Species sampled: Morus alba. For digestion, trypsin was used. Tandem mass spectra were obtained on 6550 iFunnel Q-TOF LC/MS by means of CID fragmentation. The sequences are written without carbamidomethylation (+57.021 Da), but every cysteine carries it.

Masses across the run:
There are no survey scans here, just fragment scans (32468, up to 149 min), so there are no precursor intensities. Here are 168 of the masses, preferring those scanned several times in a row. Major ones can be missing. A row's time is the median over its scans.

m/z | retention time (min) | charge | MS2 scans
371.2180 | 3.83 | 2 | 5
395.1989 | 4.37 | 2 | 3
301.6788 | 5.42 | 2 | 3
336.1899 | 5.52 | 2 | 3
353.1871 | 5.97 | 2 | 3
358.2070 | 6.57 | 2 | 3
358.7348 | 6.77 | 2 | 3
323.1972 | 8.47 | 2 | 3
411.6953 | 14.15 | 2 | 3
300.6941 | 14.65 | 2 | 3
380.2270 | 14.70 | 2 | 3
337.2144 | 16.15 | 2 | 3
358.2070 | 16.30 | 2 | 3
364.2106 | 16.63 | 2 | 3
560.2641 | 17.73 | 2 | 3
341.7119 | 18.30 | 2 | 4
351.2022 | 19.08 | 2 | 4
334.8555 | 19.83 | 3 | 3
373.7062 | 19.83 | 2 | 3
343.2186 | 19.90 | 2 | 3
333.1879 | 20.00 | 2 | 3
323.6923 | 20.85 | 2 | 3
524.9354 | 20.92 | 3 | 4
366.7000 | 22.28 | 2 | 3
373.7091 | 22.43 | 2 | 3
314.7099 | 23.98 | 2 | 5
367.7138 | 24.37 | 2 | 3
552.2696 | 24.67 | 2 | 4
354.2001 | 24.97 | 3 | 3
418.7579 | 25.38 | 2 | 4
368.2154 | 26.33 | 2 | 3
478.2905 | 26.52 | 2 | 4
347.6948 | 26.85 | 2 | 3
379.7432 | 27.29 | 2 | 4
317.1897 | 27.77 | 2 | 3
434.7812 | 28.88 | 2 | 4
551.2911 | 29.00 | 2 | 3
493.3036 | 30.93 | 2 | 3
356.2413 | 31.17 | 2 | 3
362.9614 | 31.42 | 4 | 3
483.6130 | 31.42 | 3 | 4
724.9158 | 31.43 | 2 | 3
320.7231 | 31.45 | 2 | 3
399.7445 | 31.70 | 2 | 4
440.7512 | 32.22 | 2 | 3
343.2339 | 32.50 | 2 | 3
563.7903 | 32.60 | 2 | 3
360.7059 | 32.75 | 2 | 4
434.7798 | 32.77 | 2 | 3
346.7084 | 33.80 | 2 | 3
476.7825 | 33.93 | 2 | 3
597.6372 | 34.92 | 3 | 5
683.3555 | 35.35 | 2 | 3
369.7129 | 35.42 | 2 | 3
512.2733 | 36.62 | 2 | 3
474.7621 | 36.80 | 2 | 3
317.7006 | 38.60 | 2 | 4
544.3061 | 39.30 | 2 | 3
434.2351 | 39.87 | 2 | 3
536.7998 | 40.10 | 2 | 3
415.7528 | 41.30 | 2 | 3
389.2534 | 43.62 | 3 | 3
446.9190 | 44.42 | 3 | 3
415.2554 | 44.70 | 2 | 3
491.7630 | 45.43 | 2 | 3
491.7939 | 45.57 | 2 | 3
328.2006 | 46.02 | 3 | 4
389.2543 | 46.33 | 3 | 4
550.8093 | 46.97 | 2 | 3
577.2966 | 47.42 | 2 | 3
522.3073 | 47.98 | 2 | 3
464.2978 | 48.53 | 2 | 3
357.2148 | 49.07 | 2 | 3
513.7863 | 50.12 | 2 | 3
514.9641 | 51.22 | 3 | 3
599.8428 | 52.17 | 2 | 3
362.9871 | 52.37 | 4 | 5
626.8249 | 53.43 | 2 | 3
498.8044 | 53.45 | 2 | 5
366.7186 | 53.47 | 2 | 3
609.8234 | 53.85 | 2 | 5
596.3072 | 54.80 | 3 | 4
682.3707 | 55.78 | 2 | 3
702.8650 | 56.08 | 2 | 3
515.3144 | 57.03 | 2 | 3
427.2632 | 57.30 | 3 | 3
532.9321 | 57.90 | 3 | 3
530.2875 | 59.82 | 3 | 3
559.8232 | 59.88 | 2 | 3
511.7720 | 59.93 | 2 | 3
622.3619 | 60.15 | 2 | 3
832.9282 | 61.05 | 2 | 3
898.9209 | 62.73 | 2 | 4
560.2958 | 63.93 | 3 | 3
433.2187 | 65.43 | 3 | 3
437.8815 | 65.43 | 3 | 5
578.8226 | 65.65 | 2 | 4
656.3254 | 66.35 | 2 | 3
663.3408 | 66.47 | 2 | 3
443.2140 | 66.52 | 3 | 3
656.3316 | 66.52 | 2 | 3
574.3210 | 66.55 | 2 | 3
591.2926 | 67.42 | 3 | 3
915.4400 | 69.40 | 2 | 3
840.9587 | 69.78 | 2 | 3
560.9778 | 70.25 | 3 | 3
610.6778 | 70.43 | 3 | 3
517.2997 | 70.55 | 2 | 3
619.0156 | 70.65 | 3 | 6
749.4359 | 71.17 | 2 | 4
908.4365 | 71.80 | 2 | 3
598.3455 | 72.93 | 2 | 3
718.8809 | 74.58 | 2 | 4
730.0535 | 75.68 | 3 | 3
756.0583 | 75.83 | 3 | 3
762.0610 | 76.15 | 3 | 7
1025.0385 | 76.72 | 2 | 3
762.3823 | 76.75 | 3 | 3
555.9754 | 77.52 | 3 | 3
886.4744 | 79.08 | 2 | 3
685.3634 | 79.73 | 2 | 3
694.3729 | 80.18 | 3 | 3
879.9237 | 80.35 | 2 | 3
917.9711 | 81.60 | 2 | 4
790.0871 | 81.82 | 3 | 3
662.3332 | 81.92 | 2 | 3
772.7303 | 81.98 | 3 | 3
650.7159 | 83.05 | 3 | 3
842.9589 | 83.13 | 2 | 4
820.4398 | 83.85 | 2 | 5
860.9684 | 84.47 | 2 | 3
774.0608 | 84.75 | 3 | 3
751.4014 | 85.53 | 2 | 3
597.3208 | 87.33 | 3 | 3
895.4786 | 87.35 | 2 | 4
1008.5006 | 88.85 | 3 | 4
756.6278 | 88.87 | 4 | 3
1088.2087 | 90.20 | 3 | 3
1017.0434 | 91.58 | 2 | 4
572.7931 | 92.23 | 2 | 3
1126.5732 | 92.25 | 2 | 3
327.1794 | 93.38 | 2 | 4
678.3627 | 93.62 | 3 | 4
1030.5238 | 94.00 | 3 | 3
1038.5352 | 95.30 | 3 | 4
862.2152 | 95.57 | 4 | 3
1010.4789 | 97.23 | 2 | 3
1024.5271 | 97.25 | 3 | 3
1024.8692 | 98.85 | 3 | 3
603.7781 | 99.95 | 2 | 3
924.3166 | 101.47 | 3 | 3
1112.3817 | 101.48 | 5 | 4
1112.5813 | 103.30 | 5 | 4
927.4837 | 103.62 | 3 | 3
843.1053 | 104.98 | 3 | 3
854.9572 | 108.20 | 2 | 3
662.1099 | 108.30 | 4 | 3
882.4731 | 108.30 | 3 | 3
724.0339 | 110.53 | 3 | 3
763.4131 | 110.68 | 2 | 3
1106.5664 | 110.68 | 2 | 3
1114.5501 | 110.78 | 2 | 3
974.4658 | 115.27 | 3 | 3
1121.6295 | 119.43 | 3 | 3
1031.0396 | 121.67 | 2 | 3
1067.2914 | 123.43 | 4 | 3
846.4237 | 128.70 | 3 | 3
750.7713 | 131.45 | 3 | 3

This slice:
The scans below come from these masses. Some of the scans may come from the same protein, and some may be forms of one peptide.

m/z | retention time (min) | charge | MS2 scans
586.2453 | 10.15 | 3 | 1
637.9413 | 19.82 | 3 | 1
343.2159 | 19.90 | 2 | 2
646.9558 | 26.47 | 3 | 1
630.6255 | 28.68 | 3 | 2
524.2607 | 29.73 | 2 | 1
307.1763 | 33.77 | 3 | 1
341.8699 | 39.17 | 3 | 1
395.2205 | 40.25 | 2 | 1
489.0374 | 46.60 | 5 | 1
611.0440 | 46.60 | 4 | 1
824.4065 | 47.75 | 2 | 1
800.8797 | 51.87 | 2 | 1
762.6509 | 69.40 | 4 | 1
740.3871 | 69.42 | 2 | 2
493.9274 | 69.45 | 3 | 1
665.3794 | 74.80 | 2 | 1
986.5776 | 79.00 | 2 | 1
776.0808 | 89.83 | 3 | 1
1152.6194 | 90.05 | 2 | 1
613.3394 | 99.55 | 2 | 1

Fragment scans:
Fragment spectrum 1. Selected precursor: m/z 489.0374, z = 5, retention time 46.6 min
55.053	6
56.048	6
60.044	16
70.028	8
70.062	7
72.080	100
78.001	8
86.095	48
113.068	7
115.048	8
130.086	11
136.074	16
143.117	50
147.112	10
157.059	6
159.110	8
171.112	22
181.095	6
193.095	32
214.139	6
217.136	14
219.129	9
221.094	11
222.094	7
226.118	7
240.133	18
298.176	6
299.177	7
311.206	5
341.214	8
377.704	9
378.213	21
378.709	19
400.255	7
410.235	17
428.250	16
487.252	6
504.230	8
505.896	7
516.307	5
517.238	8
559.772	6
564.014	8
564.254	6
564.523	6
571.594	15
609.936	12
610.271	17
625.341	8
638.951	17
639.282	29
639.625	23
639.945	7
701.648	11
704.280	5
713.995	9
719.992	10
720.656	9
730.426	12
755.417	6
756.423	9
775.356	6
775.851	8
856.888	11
Putative IDs: {"AVLGSVSDYCAHHAHCSVMIVK": "high"}
Source protein: Universal stress protein A-like protein (L484_001248, W9SMU1, Morus notabilis)
Assignments: 60.04 S immonium | 72.08 V immonium | 86.10 L/I immonium | 130.09 y1-NH3 | 136.07 Y immonium | 143.12 a2 | 147.11 y1 | 171.11 b2 | 341.21 b4 | 400.26 a5 | 410.24 b5-H2O | 428.25 b5 | 487.25 y8++ | 517.24 y13+++ | 571.59 y14+++ | 609.94 y15+++ | 610.27 y15+++ 13C | 638.95 y16+++ | 639.28 y16+++ 13C | 719.99 y19+++ | 775.36 y13++ | 775.85 y13++ 13C | 856.89 y14++

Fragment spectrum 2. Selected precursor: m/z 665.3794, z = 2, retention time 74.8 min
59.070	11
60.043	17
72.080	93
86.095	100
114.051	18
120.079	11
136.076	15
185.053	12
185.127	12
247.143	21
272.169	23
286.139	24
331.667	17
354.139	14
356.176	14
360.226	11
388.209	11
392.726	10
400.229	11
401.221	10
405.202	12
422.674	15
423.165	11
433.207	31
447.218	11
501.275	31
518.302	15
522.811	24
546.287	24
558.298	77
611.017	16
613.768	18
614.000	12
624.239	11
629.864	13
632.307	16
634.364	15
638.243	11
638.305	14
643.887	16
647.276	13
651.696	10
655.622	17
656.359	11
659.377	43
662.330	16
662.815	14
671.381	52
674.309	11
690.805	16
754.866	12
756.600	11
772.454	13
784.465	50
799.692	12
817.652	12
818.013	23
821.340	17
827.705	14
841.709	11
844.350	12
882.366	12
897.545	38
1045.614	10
Putative IDs: {"ADVFLLIGTQPR": "very high"}
Source protein: NADH dehydrogenase [ubiquinone] iron-sulfur protein 1 (L484_004948, W9RU22, Morus notabilis)
Assignments: 72.08 V immonium | 86.10 L/I immonium | 120.08 F immonium | 247.14 VF internal | 272.17 y2 | 286.14 b3 | 360.23 VFL internal | 400.23 y3 | 433.21 b4 | 501.28 y4 | 522.81 y9++ | 546.29 b5 | 558.30 y5 | 629.86 y11++ | 659.38 b6 | 671.38 y6 | 772.45 b7 | 784.47 y7 | 897.55 y8

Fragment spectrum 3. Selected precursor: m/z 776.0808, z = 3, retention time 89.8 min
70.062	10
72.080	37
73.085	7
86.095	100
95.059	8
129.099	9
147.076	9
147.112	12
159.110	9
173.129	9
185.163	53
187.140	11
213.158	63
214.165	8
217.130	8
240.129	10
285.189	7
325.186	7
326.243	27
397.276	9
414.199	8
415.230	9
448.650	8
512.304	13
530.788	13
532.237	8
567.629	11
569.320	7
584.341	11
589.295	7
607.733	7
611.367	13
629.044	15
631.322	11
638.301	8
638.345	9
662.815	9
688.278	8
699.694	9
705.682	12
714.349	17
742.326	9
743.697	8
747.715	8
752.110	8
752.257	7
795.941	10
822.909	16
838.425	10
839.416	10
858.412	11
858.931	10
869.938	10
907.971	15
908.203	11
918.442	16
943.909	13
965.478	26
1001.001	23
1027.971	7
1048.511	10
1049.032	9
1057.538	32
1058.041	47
Putative IDs: {"LVIADVAGLANGTGTLTVFTNEK, carrying a sodium ion in place of a proton (+21.982 Da) at an undetermined site": "low"}
Source protein: Aminomethyltransferase (L484_014190, W9RJW9, Morus notabilis), if the peptide is right
Assignments: 72.08 V immonium | 73.09 V immonium 13C | 86.10 L/I immonium | 147.11 y1 | 185.16 a2 | 213.16 b2 | 326.24 b3 | 397.28 b4 | 512.30 b5 | 611.37 b6 | 742.33 y6-NH3 | 822.91 y16++ | 907.97 y18++ | 965.48 y19++ | 1001.00 y20++ | 1049.03 y21-NH3++ | 1057.54 y21++ | 1058.04 y21++ 13C

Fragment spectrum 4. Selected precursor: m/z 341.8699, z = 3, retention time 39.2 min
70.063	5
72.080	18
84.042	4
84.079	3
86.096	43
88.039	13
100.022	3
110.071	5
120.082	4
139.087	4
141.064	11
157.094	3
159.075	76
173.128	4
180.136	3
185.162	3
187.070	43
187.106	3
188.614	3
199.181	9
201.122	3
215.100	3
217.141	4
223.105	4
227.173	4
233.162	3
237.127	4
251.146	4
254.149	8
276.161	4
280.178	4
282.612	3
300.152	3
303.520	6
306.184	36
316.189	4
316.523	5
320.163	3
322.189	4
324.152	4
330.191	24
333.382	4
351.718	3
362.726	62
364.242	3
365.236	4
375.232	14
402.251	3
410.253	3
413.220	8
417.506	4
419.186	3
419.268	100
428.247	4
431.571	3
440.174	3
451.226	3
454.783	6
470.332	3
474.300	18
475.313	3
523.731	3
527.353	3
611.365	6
Putative IDs: {"DALIHVVTR": "very high"}
Source protein: KH domain-containing protein (L484_013579, W9QPS3, Morus notabilis)
Assignments: 72.08 V immonium | 86.10 L/I immonium | 88.04 a1 | 110.07 H immonium | 159.08 a2 | 173.13 VT-CO internal | 187.07 b2 | 199.18 LI-CO internal | 201.12 VT internal | 227.17 LI internal | 276.16 y2 | 300.15 b3 | 306.18 y5++ | 362.73 y6++ | 375.23 y3 | 419.27 y7++ | 454.78 y8++ | 474.30 y4 | 611.37 y5

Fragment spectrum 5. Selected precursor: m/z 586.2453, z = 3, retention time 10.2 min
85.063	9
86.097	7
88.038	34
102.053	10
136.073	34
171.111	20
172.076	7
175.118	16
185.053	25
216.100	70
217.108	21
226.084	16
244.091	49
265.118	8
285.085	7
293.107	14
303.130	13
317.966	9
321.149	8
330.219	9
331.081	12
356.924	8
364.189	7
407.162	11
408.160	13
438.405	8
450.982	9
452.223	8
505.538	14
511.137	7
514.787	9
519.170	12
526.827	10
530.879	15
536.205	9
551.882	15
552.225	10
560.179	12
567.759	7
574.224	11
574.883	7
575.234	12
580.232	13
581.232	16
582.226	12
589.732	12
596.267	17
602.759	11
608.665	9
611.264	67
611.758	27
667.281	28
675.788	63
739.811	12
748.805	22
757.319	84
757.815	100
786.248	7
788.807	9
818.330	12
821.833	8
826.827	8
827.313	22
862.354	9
Putative IDs: {"NEYESSQGEHGSGYGR": "very high"}
Source protein: Pro-resilin (L484_013569, W9QPR4, Morus notabilis)
Assignments: 136.07 Y immonium | 175.12 y1 | 216.10 a2 | 226.08 b2-H2O | 244.09 b2 | 303.13 SSQ internal | 407.16 b3 | 452.22 y4 | 519.17 b4-NH3 | 536.21 b4 | 567.76 y11++ | 580.23 p-H2O+++ | 581.23 b10++ | 596.27 y6 | 602.76 y12-NH3++ | 611.26 y12++ | 667.28 y13-NH3++ | 675.79 y13++ | 748.81 y14-NH3++ | 757.32 y14++ | 757.82 y14++ 13C | 821.83 y15++

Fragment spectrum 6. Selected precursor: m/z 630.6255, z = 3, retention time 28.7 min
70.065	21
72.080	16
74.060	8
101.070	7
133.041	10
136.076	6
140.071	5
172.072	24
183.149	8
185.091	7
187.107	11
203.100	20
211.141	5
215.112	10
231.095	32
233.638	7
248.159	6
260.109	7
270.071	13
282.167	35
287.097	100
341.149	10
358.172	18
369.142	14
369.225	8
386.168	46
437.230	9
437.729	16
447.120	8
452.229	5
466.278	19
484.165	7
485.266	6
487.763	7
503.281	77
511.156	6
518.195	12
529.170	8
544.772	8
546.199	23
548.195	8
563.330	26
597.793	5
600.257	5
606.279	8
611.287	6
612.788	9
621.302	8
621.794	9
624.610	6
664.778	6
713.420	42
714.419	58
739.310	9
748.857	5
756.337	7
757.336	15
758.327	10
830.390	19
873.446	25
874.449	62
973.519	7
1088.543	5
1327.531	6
Putative IDs: {"TEYERPSYGDEPPPPR": "high"}
Source protein: Pro-resilin (L484_013569, W9QPR4, Morus notabilis)
Assignments: 70.07 P immonium | 74.06 a1 | 136.08 Y immonium | 203.10 a2 | 231.10 b2 | 233.64 y4++ | 282.17 y5++ | 369.23 y3 | 466.28 y4 | 563.33 y5 | 606.28 y11++ | 748.86 y13++ | 830.39 y14++ | 1327.53 b11
Probably mixed in: GNDVCPIPGTTK, 2+, precursor 629.81. Ions: 172.07 b2 | 248.16 y2 | 287.10 b3 | 386.17 b4 | 503.28 y5 | 546.20 b5 | 713.42 y7 | 756.34 b7 | 873.45 y8

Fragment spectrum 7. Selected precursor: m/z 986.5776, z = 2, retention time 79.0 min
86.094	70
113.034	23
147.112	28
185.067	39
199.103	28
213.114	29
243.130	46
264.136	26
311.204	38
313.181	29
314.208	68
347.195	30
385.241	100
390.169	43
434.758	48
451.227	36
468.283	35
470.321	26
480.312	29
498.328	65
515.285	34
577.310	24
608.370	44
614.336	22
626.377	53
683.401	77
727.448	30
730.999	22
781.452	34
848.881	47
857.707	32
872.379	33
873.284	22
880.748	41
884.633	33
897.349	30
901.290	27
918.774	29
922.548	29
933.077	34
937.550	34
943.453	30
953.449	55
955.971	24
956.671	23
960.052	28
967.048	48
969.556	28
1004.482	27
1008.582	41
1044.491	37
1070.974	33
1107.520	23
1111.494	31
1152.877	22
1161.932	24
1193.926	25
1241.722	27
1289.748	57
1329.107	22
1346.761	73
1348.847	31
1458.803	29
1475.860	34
Putative IDs: {"SLLALQGPLAAPTLQHLTK": "high"}
Source protein: Aminomethyltransferase (L484_014190, W9RJW9, Morus notabilis)
Assignments: 86.09 L/I immonium | 147.11 y1 | 314.21 b3 | 385.24 b4 | 480.31 b5-H2O | 498.33 b5 | 608.37 b6-H2O | 626.38 b6 | 683.40 b7 | 937.55 y8 | 1008.58 y9 | 1289.75 y12 | 1346.76 y13

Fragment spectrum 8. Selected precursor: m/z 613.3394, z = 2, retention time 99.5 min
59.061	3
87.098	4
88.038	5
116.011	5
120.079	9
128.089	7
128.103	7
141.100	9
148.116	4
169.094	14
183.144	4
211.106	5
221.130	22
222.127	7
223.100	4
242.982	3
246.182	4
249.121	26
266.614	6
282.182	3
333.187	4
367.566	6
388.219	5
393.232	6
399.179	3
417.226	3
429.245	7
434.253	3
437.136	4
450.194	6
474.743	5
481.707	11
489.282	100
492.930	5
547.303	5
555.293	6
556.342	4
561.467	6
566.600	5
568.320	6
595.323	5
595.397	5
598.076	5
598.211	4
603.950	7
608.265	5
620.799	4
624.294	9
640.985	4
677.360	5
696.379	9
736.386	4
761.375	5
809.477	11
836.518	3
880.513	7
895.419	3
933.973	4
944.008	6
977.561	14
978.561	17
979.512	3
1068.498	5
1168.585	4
Putative IDs: {"TFPALFNLFR": "high"}
Source protein: Glucose-6-phosphate 1-dehydrogenase (L484_017660, W9S8G8, Morus notabilis)
Assignments: 120.08 F immonium | 221.13 a2 | 249.12 b2 | 282.18 PAL internal | 489.28 y8++ | 677.36 b6 | 696.38 y5 | 809.48 y6 | 880.51 y7 | 977.56 y8 | 978.56 y8 13C

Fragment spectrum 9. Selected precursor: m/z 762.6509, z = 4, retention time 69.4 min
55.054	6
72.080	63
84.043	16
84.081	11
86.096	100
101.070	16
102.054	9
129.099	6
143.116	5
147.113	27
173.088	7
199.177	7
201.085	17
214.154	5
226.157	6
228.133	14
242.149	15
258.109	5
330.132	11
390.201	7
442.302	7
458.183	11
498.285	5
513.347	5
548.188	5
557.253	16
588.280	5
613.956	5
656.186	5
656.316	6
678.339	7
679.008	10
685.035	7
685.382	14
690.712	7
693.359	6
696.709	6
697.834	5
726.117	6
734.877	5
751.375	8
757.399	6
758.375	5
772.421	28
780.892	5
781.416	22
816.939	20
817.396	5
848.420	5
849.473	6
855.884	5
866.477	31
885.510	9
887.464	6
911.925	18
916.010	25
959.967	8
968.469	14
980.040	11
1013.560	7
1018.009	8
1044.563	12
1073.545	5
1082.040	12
Putative IDs: {"ILKDEHLPSCALNSDELVQISGDAPVVK": "high"}
Source protein: KH domain-containing protein (L484_013579, W9QPS3, Morus notabilis)
Assignments: 72.08 V immonium | 84.04 E-H2O immonium | 84.08 K-NH3 immonium | 86.10 L/I immonium | 101.07 Q immonium | 102.05 E immonium | 147.11 y1 | 199.18 a2 | 214.15 QI-CO internal | 228.13 LN internal | 242.15 QI internal | 442.30 y4 | 498.29 y10-H2O++ | 513.35 y5 | 679.01 b18+++ | 685.38 y7 | 772.42 y8 | 780.89 b14-H2O++ | 849.47 b7 | 885.51 y9 | 911.93 b16++ | 959.97 b17-NH3++ | 968.47 b17++ | 1013.56 y10 | 1018.01 b18++ | 1073.55 b19-NH3++ | 1082.04 b19++

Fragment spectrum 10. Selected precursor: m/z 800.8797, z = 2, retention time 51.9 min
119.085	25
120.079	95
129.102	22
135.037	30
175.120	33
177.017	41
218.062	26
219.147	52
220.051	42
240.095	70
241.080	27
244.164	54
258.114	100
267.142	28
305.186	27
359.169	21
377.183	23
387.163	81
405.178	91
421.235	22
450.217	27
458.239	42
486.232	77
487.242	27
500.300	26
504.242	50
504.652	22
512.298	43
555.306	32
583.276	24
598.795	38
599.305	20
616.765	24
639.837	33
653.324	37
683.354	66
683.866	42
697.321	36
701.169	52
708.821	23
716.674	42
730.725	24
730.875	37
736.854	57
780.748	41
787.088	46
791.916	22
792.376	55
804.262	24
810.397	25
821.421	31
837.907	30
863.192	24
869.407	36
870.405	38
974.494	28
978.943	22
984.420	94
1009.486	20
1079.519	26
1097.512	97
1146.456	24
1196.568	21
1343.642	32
Putative IDs: {"EQFVIDSEDTVYR": "very high"}
Source protein: KH domain-containing protein (L484_013579, W9QPS3, Morus notabilis)
Assignments: 120.08 F immonium | 175.12 y1 | 240.10 b2-H2O | 241.08 b2-NH3 | 377.18 a3 | 387.16 b3-H2O | 405.18 b3 | 486.23 b4-H2O | 504.24 b4 | 598.80 y10++ | 653.32 y5 | 792.38 p-NH3++ | 869.41 y7 | 870.41 y7 13C | 984.42 y8 | 1079.52 y9-H2O | 1097.51 y9 | 1196.57 y10 | 1343.64 y11

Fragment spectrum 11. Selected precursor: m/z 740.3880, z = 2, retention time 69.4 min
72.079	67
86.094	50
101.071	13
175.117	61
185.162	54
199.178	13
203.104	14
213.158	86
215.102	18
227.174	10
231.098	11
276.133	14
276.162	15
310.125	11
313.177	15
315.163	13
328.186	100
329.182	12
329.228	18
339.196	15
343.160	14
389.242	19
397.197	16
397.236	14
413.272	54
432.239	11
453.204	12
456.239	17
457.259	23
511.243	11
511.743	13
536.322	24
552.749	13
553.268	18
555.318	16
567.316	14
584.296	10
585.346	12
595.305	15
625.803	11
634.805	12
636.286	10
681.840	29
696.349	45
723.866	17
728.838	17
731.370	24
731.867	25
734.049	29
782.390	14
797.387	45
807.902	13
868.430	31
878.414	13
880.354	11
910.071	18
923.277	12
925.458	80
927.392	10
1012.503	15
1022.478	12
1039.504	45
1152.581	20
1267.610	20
Putative IDs: {"VLDINGATCFLTR": "very high"}
Source protein: Aminomethyltransferase (L484_014190, W9RJW9, Morus notabilis)
Assignments: 72.08 V immonium | 86.09 L/I immonium | 175.12 y1 | 185.16 a2 | 213.16 b2 | 276.16 y2 | 328.19 b3 | 343.16 DIN internal | 511.24 y9-H2O++ | 511.74 y9-NH3++ | 536.32 y4 | 555.32 b5 | 595.31 b6-NH3 | 625.80 y11-NH3++ | 681.84 y12-H2O++ | 696.35 y5 | 731.37 p-H2O++ | 731.87 p-NH3++ | 797.39 y6 | 868.43 y7 | 925.46 y8 | 1022.48 y9-NH3 | 1039.50 y9 | 1152.58 y10 | 1267.61 y11

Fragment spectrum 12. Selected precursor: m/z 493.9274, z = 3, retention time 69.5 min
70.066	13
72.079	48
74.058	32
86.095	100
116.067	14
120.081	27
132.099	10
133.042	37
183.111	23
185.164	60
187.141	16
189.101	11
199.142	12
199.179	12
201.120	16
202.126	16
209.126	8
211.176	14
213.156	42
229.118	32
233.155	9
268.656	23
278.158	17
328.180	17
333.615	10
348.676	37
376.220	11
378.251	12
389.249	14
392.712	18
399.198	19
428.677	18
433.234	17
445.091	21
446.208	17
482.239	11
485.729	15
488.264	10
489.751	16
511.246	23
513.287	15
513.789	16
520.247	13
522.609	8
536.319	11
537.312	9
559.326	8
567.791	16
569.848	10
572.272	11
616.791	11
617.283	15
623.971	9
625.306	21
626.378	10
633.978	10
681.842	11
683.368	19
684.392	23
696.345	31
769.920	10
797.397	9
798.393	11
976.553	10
The same neutral mass as scan 11, at another charge and at about the same time. The peaks in common include that scan's b2, b3, y4, y5 and y6.
Putative IDs: {"VLDINGATCFLTR": "very high"}
Source protein: Aminomethyltransferase (L484_014190, W9RJW9, Morus notabilis)
Assignments: 72.08 V immonium | 86.10 L/I immonium | 120.08 F immonium | 133.04 C(cam) immonium | 185.16 a2 | 213.16 b2 | 229.12 LD internal | 268.66 y4++ | 328.18 b3 | 348.68 y5++ | 389.25 y3 | 399.20 y6++ | 511.25 y9-H2O++ | 520.25 y9++ | 536.32 y4 | 537.31 b5-H2O | 567.79 y10-H2O++ | 625.31 y11-H2O++ | 681.84 y12-H2O++ | 683.37 b7 | 696.35 y5 | 797.40 y6

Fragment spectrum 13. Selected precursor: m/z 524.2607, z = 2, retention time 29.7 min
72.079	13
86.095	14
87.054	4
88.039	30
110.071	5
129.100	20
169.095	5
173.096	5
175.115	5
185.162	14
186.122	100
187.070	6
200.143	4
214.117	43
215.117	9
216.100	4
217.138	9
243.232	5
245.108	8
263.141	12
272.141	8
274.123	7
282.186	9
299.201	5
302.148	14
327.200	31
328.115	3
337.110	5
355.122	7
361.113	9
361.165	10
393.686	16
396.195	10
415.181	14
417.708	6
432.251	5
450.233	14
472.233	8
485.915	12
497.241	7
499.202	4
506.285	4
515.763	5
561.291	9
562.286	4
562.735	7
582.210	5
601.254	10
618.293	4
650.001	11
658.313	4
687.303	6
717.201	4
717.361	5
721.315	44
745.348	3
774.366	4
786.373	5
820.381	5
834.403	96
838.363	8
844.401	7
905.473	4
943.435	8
Putative IDs: {"NVLCEAVDK": "very high"}
Source protein: Universal stress protein A-like protein (L484_001248, W9SMU1, Morus notabilis)
Assignments: 72.08 V immonium | 86.10 L/I immonium | 87.05 a1 | 88.04 D immonium | 186.12 a2 | 214.12 b2 | 272.14 y5-H2O++ | 274.12 LC internal | 327.20 b3 | 361.17 y6++ | 415.18 EAVD internal | 417.71 y7++ | 432.25 y4 | 561.29 y5 | 687.30 b6 | 721.32 y6 | 786.37 b7 | 834.40 y7

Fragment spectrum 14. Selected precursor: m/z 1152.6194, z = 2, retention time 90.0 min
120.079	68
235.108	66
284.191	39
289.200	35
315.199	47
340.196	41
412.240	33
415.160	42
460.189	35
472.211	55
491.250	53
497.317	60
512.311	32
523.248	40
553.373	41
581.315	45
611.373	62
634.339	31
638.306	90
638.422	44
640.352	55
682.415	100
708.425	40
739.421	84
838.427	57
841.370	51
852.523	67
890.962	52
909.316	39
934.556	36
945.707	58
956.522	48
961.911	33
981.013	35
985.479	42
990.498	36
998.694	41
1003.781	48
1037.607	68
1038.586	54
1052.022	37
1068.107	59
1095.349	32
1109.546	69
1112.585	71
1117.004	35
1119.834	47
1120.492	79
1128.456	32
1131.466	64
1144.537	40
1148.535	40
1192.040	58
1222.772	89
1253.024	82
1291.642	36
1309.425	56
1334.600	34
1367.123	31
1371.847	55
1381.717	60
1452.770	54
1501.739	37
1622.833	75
Putative IDs: {"LVIADVAGLANGTGTLTVFTNEK": "high"}
Source protein: Aminomethyltransferase (L484_014190, W9RJW9, Morus notabilis)
Assignments: 120.08 F immonium | 491.25 y4 | 512.31 b5 | 611.37 b6 | 634.34 y12++ | 638.31 y5 | 682.42 b7 | 739.42 b8 | 838.43 y7 | 852.52 b9 | 981.01 y20-H2O++ | 1037.61 b11 | 1381.72 y13 | 1622.83 y16

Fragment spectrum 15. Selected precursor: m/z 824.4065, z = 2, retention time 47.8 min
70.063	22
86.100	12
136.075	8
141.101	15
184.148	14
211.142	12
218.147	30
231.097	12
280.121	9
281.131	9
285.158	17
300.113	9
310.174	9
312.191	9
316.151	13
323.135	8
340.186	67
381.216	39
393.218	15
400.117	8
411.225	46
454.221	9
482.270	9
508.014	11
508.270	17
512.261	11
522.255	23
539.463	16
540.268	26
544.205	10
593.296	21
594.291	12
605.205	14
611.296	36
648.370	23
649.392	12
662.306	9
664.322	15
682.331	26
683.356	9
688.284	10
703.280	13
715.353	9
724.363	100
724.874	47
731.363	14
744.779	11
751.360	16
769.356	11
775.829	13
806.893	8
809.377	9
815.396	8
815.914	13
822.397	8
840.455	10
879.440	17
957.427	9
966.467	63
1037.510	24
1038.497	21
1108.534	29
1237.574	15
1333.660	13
Putative IDs: {"EAPLEAASACPGIYAK": "very high"}
Source protein: Protein EXORDIUM (L484_012732, W9RWH6, Morus notabilis)
Assignments: 70.06 P immonium | 136.08 Y immonium | 211.14 PL internal | 218.15 y2 | 340.19 PLE internal | 381.22 y3 | 393.22 b4-H2O | 411.23 b4 | 522.26 b5-H2O | 540.27 b5 | 593.30 b6-H2O | 611.30 b6 | 648.37 y6 | 664.32 b7-H2O | 682.33 b7 | 715.35 y14-H2O++ | 724.36 y14++ | 751.36 b8-H2O | 815.40 p-H2O++ | 822.40 b9-H2O | 879.44 y8 | 966.47 y9 | 1037.51 y10 | 1108.53 y11 | 1237.57 y12 | 1333.66 y13-NH3

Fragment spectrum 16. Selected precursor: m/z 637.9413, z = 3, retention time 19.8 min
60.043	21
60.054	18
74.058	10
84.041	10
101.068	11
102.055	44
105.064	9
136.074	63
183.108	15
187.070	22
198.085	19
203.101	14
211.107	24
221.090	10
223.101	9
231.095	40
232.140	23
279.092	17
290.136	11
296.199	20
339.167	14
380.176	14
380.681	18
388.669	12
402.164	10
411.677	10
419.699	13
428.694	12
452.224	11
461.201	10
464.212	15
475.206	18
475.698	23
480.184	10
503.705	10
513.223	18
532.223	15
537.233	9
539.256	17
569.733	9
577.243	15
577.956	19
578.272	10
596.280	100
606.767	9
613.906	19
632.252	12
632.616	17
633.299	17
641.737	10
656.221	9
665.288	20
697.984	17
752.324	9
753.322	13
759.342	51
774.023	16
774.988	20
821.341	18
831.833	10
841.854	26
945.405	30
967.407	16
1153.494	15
Putative IDs: {"KN[Deamidated]EYESSQGEYGSGYGR": "high"}
Source protein: Pro-resilin (L484_013569, W9QPR4, Morus notabilis)
Assignments: 102.06 E immonium | 136.07 Y immonium | 187.07 GE internal | 221.09 YG internal | 232.14 y2 | 380.18 y7++ | 402.16 SQGE internal | 452.22 y4 | 475.21 b8-H2O++ | 475.70 b8-NH3++ | 503.71 b9-H2O++ | 537.23 y10++ | 539.26 y5 | 577.24 b10++ | 578.27 y6-H2O | 596.28 y6 | 632.25 p-NH3+++ | 665.29 b5 | 752.32 b6 | 759.34 y7 | 821.34 b7-H2O | 831.83 b15-H2O++ | 945.41 y9 | 967.41 b8

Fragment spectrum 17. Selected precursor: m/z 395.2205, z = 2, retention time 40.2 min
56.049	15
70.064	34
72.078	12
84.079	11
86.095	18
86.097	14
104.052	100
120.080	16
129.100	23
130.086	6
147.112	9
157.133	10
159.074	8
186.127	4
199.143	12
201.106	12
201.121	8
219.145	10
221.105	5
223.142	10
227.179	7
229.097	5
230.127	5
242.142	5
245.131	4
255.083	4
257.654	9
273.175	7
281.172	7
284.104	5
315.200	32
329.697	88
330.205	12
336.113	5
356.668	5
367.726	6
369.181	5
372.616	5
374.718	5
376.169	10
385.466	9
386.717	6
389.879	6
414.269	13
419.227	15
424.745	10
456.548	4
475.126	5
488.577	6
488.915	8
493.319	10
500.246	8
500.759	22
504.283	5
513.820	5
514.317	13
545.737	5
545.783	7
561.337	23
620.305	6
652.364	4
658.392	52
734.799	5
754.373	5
Putative IDs: {"MPFVPAK": "very high"}
Source protein: Aminomethyltransferase (L484_014190, W9RJW9, Morus notabilis)
Assignments: 70.06 P immonium | 84.08 K-NH3 immonium | 104.05 M immonium | 120.08 F immonium | 129.10 y1-H2O | 130.09 y1-NH3 | 147.11 y1 | 201.11 a2 | 201.12 y2-NH3 | 229.10 b2 | 281.17 y5++ | 315.20 y3 | 329.70 y6++ | 376.17 b3 | 414.27 y4 | 561.34 y5 | 658.39 y6

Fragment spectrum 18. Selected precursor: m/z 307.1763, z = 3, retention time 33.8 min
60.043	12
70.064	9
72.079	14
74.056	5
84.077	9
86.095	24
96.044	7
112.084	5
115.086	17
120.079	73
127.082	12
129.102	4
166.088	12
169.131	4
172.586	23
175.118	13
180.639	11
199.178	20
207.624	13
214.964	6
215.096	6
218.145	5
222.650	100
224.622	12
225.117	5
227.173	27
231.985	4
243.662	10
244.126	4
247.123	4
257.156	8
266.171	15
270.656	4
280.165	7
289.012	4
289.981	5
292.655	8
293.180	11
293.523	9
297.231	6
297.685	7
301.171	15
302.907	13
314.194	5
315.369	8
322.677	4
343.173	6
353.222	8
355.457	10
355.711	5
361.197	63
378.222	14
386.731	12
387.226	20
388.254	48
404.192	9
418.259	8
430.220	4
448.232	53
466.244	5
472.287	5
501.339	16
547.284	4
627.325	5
Putative IDs: {"FKPVSWR": "very high"}
Source protein: NADH dehydrogenase [ubiquinone] iron-sulfur protein 1 (L484_004948, W9RU22, Morus notabilis)
Assignments: 60.04 S immonium | 70.06 P immonium | 72.08 V immonium | 120.08 F immonium | 172.59 y2-NH3++ | 175.12 y1 | 224.62 y3++ | 280.17 b5++ | 301.17 p-H2O+++ | 322.68 y5++ | 361.20 y2 | 386.73 y6++ | 430.22 y3-H2O | 448.23 y3 | 472.29 b4 | 627.33 y5-NH3

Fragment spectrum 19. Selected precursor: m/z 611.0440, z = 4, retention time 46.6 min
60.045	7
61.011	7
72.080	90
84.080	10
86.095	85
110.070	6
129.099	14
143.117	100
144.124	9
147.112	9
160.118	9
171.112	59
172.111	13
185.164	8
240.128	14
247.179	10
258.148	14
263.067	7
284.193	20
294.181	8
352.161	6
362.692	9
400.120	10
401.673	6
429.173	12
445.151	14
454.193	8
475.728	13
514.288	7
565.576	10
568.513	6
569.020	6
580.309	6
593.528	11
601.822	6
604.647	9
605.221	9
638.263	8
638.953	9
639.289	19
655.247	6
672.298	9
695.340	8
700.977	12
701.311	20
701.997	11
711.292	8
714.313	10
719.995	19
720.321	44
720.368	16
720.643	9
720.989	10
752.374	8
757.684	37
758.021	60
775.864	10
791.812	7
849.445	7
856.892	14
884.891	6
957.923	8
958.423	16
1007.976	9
Same neutral mass as scan 1, at another charge and at about the same time. Shared peaks include scan 1's b2, y1, y14++, y16+++ and y19+++.
Putative IDs: {"AVLGSVSDYCAHHAHCSVMIVK": "high"}
Source protein: Universal stress protein A-like protein (L484_001248, W9SMU1, Morus notabilis)
Assignments: 60.05 S immonium | 72.08 V immonium | 84.08 K-NH3 immonium | 86.10 L/I immonium | 110.07 H immonium | 143.12 a2 | 147.11 y1 | 171.11 b2 | 284.19 b3 | 568.51 y20++++ | 638.95 y16+++ | 639.29 y16+++ 13C | 695.34 y12++ | 700.98 y18+++ | 701.31 y18+++ 13C | 720.00 y19+++ | 757.68 y20+++ | 758.02 y20+++ 13C | 856.89 y14++ | 957.92 y16++ | 958.42 y16++ 13C

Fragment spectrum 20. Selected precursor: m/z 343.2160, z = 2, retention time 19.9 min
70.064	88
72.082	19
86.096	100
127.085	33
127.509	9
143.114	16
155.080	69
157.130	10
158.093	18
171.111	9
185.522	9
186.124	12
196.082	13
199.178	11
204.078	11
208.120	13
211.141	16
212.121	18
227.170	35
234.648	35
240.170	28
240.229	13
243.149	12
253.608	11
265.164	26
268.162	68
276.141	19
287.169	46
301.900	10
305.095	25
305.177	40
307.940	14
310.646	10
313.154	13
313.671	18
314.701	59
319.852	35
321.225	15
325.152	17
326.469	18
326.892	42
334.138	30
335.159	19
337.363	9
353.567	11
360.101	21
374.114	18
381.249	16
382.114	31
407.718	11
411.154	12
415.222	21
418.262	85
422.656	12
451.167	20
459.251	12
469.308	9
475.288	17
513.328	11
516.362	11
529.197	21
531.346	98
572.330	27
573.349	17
Putative IDs: {"GPLLTGK": "moderate"}
Source protein: Protein EXORDIUM (L484_012732, W9RWH6, Morus notabilis), if the peptide is right
Assignments: 70.06 P immonium | 86.10 L/I immonium | 127.09 a2 | 155.08 b2 | 186.12 y2-H2O | 211.14 PL internal | 240.17 a3 | 268.16 b3 | 287.17 y3-H2O | 305.18 y3 | 314.70 y6++ | 381.25 b4 | 418.26 y4 | 513.33 y5-H2O | 531.35 y5

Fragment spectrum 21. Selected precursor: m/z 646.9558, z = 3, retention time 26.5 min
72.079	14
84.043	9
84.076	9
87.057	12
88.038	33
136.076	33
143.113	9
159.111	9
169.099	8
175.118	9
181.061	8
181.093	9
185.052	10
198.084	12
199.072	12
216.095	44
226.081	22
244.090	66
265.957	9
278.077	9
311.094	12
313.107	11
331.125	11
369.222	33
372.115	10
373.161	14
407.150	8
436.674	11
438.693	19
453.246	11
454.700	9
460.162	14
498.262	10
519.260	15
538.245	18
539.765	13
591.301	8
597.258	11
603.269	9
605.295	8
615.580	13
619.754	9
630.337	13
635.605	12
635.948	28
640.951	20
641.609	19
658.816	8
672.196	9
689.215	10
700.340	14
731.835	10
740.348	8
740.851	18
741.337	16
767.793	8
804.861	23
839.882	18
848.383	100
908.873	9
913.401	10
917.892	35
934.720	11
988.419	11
Putative IDs: {"NESEYERPSYGEEPPR": "high"}
Source protein: Pro-resilin (L484_013569, W9QPR4, Morus notabilis)
Assignments: 84.04 E-H2O immonium | 87.06 a1 | 136.08 Y immonium | 175.12 y1 | 216.10 a2 | 226.08 b2-H2O | 244.09 b2 | 313.11 b3-H2O | 331.13 b3 | 369.22 y3 | 460.16 b4 | 498.26 y4 | 619.75 b10-NH3++ | 640.95 p-H2O+++ | 658.82 y11++ | 731.84 y12-NH3++ | 740.35 y12++ | 804.86 y13++ | 839.88 y14-NH3++ | 848.38 y14++ | 988.42 b8-NH3

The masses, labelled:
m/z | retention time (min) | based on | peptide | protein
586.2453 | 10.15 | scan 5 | NEYESSQGEHGSGYGR | Pro-resilin (W9QPR4)
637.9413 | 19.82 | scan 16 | KN[Deamidated]EYESSQGEYGSGYGR | Pro-resilin (W9QPR4)
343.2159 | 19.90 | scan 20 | GPLLTGK (uncertain) | Protein EXORDIUM (W9RWH6), if the peptide is right
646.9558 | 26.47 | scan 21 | NESEYERPSYGEEPPR | Pro-resilin (W9QPR4)
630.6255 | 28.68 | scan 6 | TEYERPSYGDEPPPPR | Pro-resilin (W9QPR4)
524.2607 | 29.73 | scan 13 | NVLCEAVDK | Universal stress protein A-like protein (W9SMU1)
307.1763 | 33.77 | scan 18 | FKPVSWR | NADH dehydrogenase [ubiquinone] iron-sulfur protein 1 (W9RU22)
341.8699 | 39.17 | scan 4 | DALIHVVTR | KH domain-containing protein (W9QPS3)
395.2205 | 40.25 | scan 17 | MPFVPAK | Aminomethyltransferase (W9RJW9)
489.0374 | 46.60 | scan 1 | AVLGSVSDYCAHHAHCSVMIVK | Universal stress protein A-like protein (W9SMU1)
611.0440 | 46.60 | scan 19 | AVLGSVSDYCAHHAHCSVMIVK | Universal stress protein A-like protein (W9SMU1)
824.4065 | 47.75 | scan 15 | EAPLEAASACPGIYAK | Protein EXORDIUM (W9RWH6)
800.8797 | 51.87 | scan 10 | EQFVIDSEDTVYR | KH domain-containing protein (W9QPS3)
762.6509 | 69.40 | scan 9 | ILKDEHLPSCALNSDELVQISGDAPVVK | KH domain-containing protein (W9QPS3)
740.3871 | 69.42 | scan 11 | VLDINGATCFLTR | Aminomethyltransferase (W9RJW9)
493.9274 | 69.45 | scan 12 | VLDINGATCFLTR | Aminomethyltransferase (W9RJW9)
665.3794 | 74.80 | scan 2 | ADVFLLIGTQPR | NADH dehydrogenase [ubiquinone] iron-sulfur protein 1 (W9RU22)
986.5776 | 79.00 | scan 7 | SLLALQGPLAAPTLQHLTK | Aminomethyltransferase (W9RJW9)
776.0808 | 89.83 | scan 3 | LVIADVAGLANGTGTLTVFTNEK with a sodium ion in place of a proton (+21.982 Da) (unlocalised) (only a guess) | Aminomethyltransferase (W9RJW9), if the peptide is right
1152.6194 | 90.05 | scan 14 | LVIADVAGLANGTGTLTVFTNEK | Aminomethyltransferase (W9RJW9)
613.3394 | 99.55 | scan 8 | TFPALFNLFR | Glucose-6-phosphate 1-dehydrogenase (W9S8G8)

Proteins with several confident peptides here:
- Scans 1, 13 and 19: 2 peptides of Universal stress protein A-like protein (L484_001248, W9SMU1, Morus notabilis). These scans cover residues 107-115 and 134-155 of its 161 residues.
- Scans 2 and 18: 2 peptides of NADH dehydrogenase [ubiquinone] iron-sulfur protein 1 (L484_004948, W9RU22, Morus notabilis). These scans cover residues 360-366 and 441-452 of its 749 residues.
- Scans 4, 9 and 10: 3 peptides of KH domain-containing protein (L484_013579, W9QPS3, Morus notabilis). These scans cover residues 34-46, 174-201 and 431-439 of its 667 residues.
- Scans 5, 6, 16 and 21: 4 peptides of Pro-resilin (L484_013569, W9QPR4, Morus notabilis). These scans cover residues 157-173, 175-190, 222-237 and 286-301 of its 395 residues.
- Scans 7, 11, 12, 14 and 17: 4 peptides of Aminomethyltransferase (L484_014190, W9RJW9, Morus notabilis). These scans cover residues 103-125, 181-199, 212-224 and 396-402 of its 407 residues. Scan 3 may belong here too.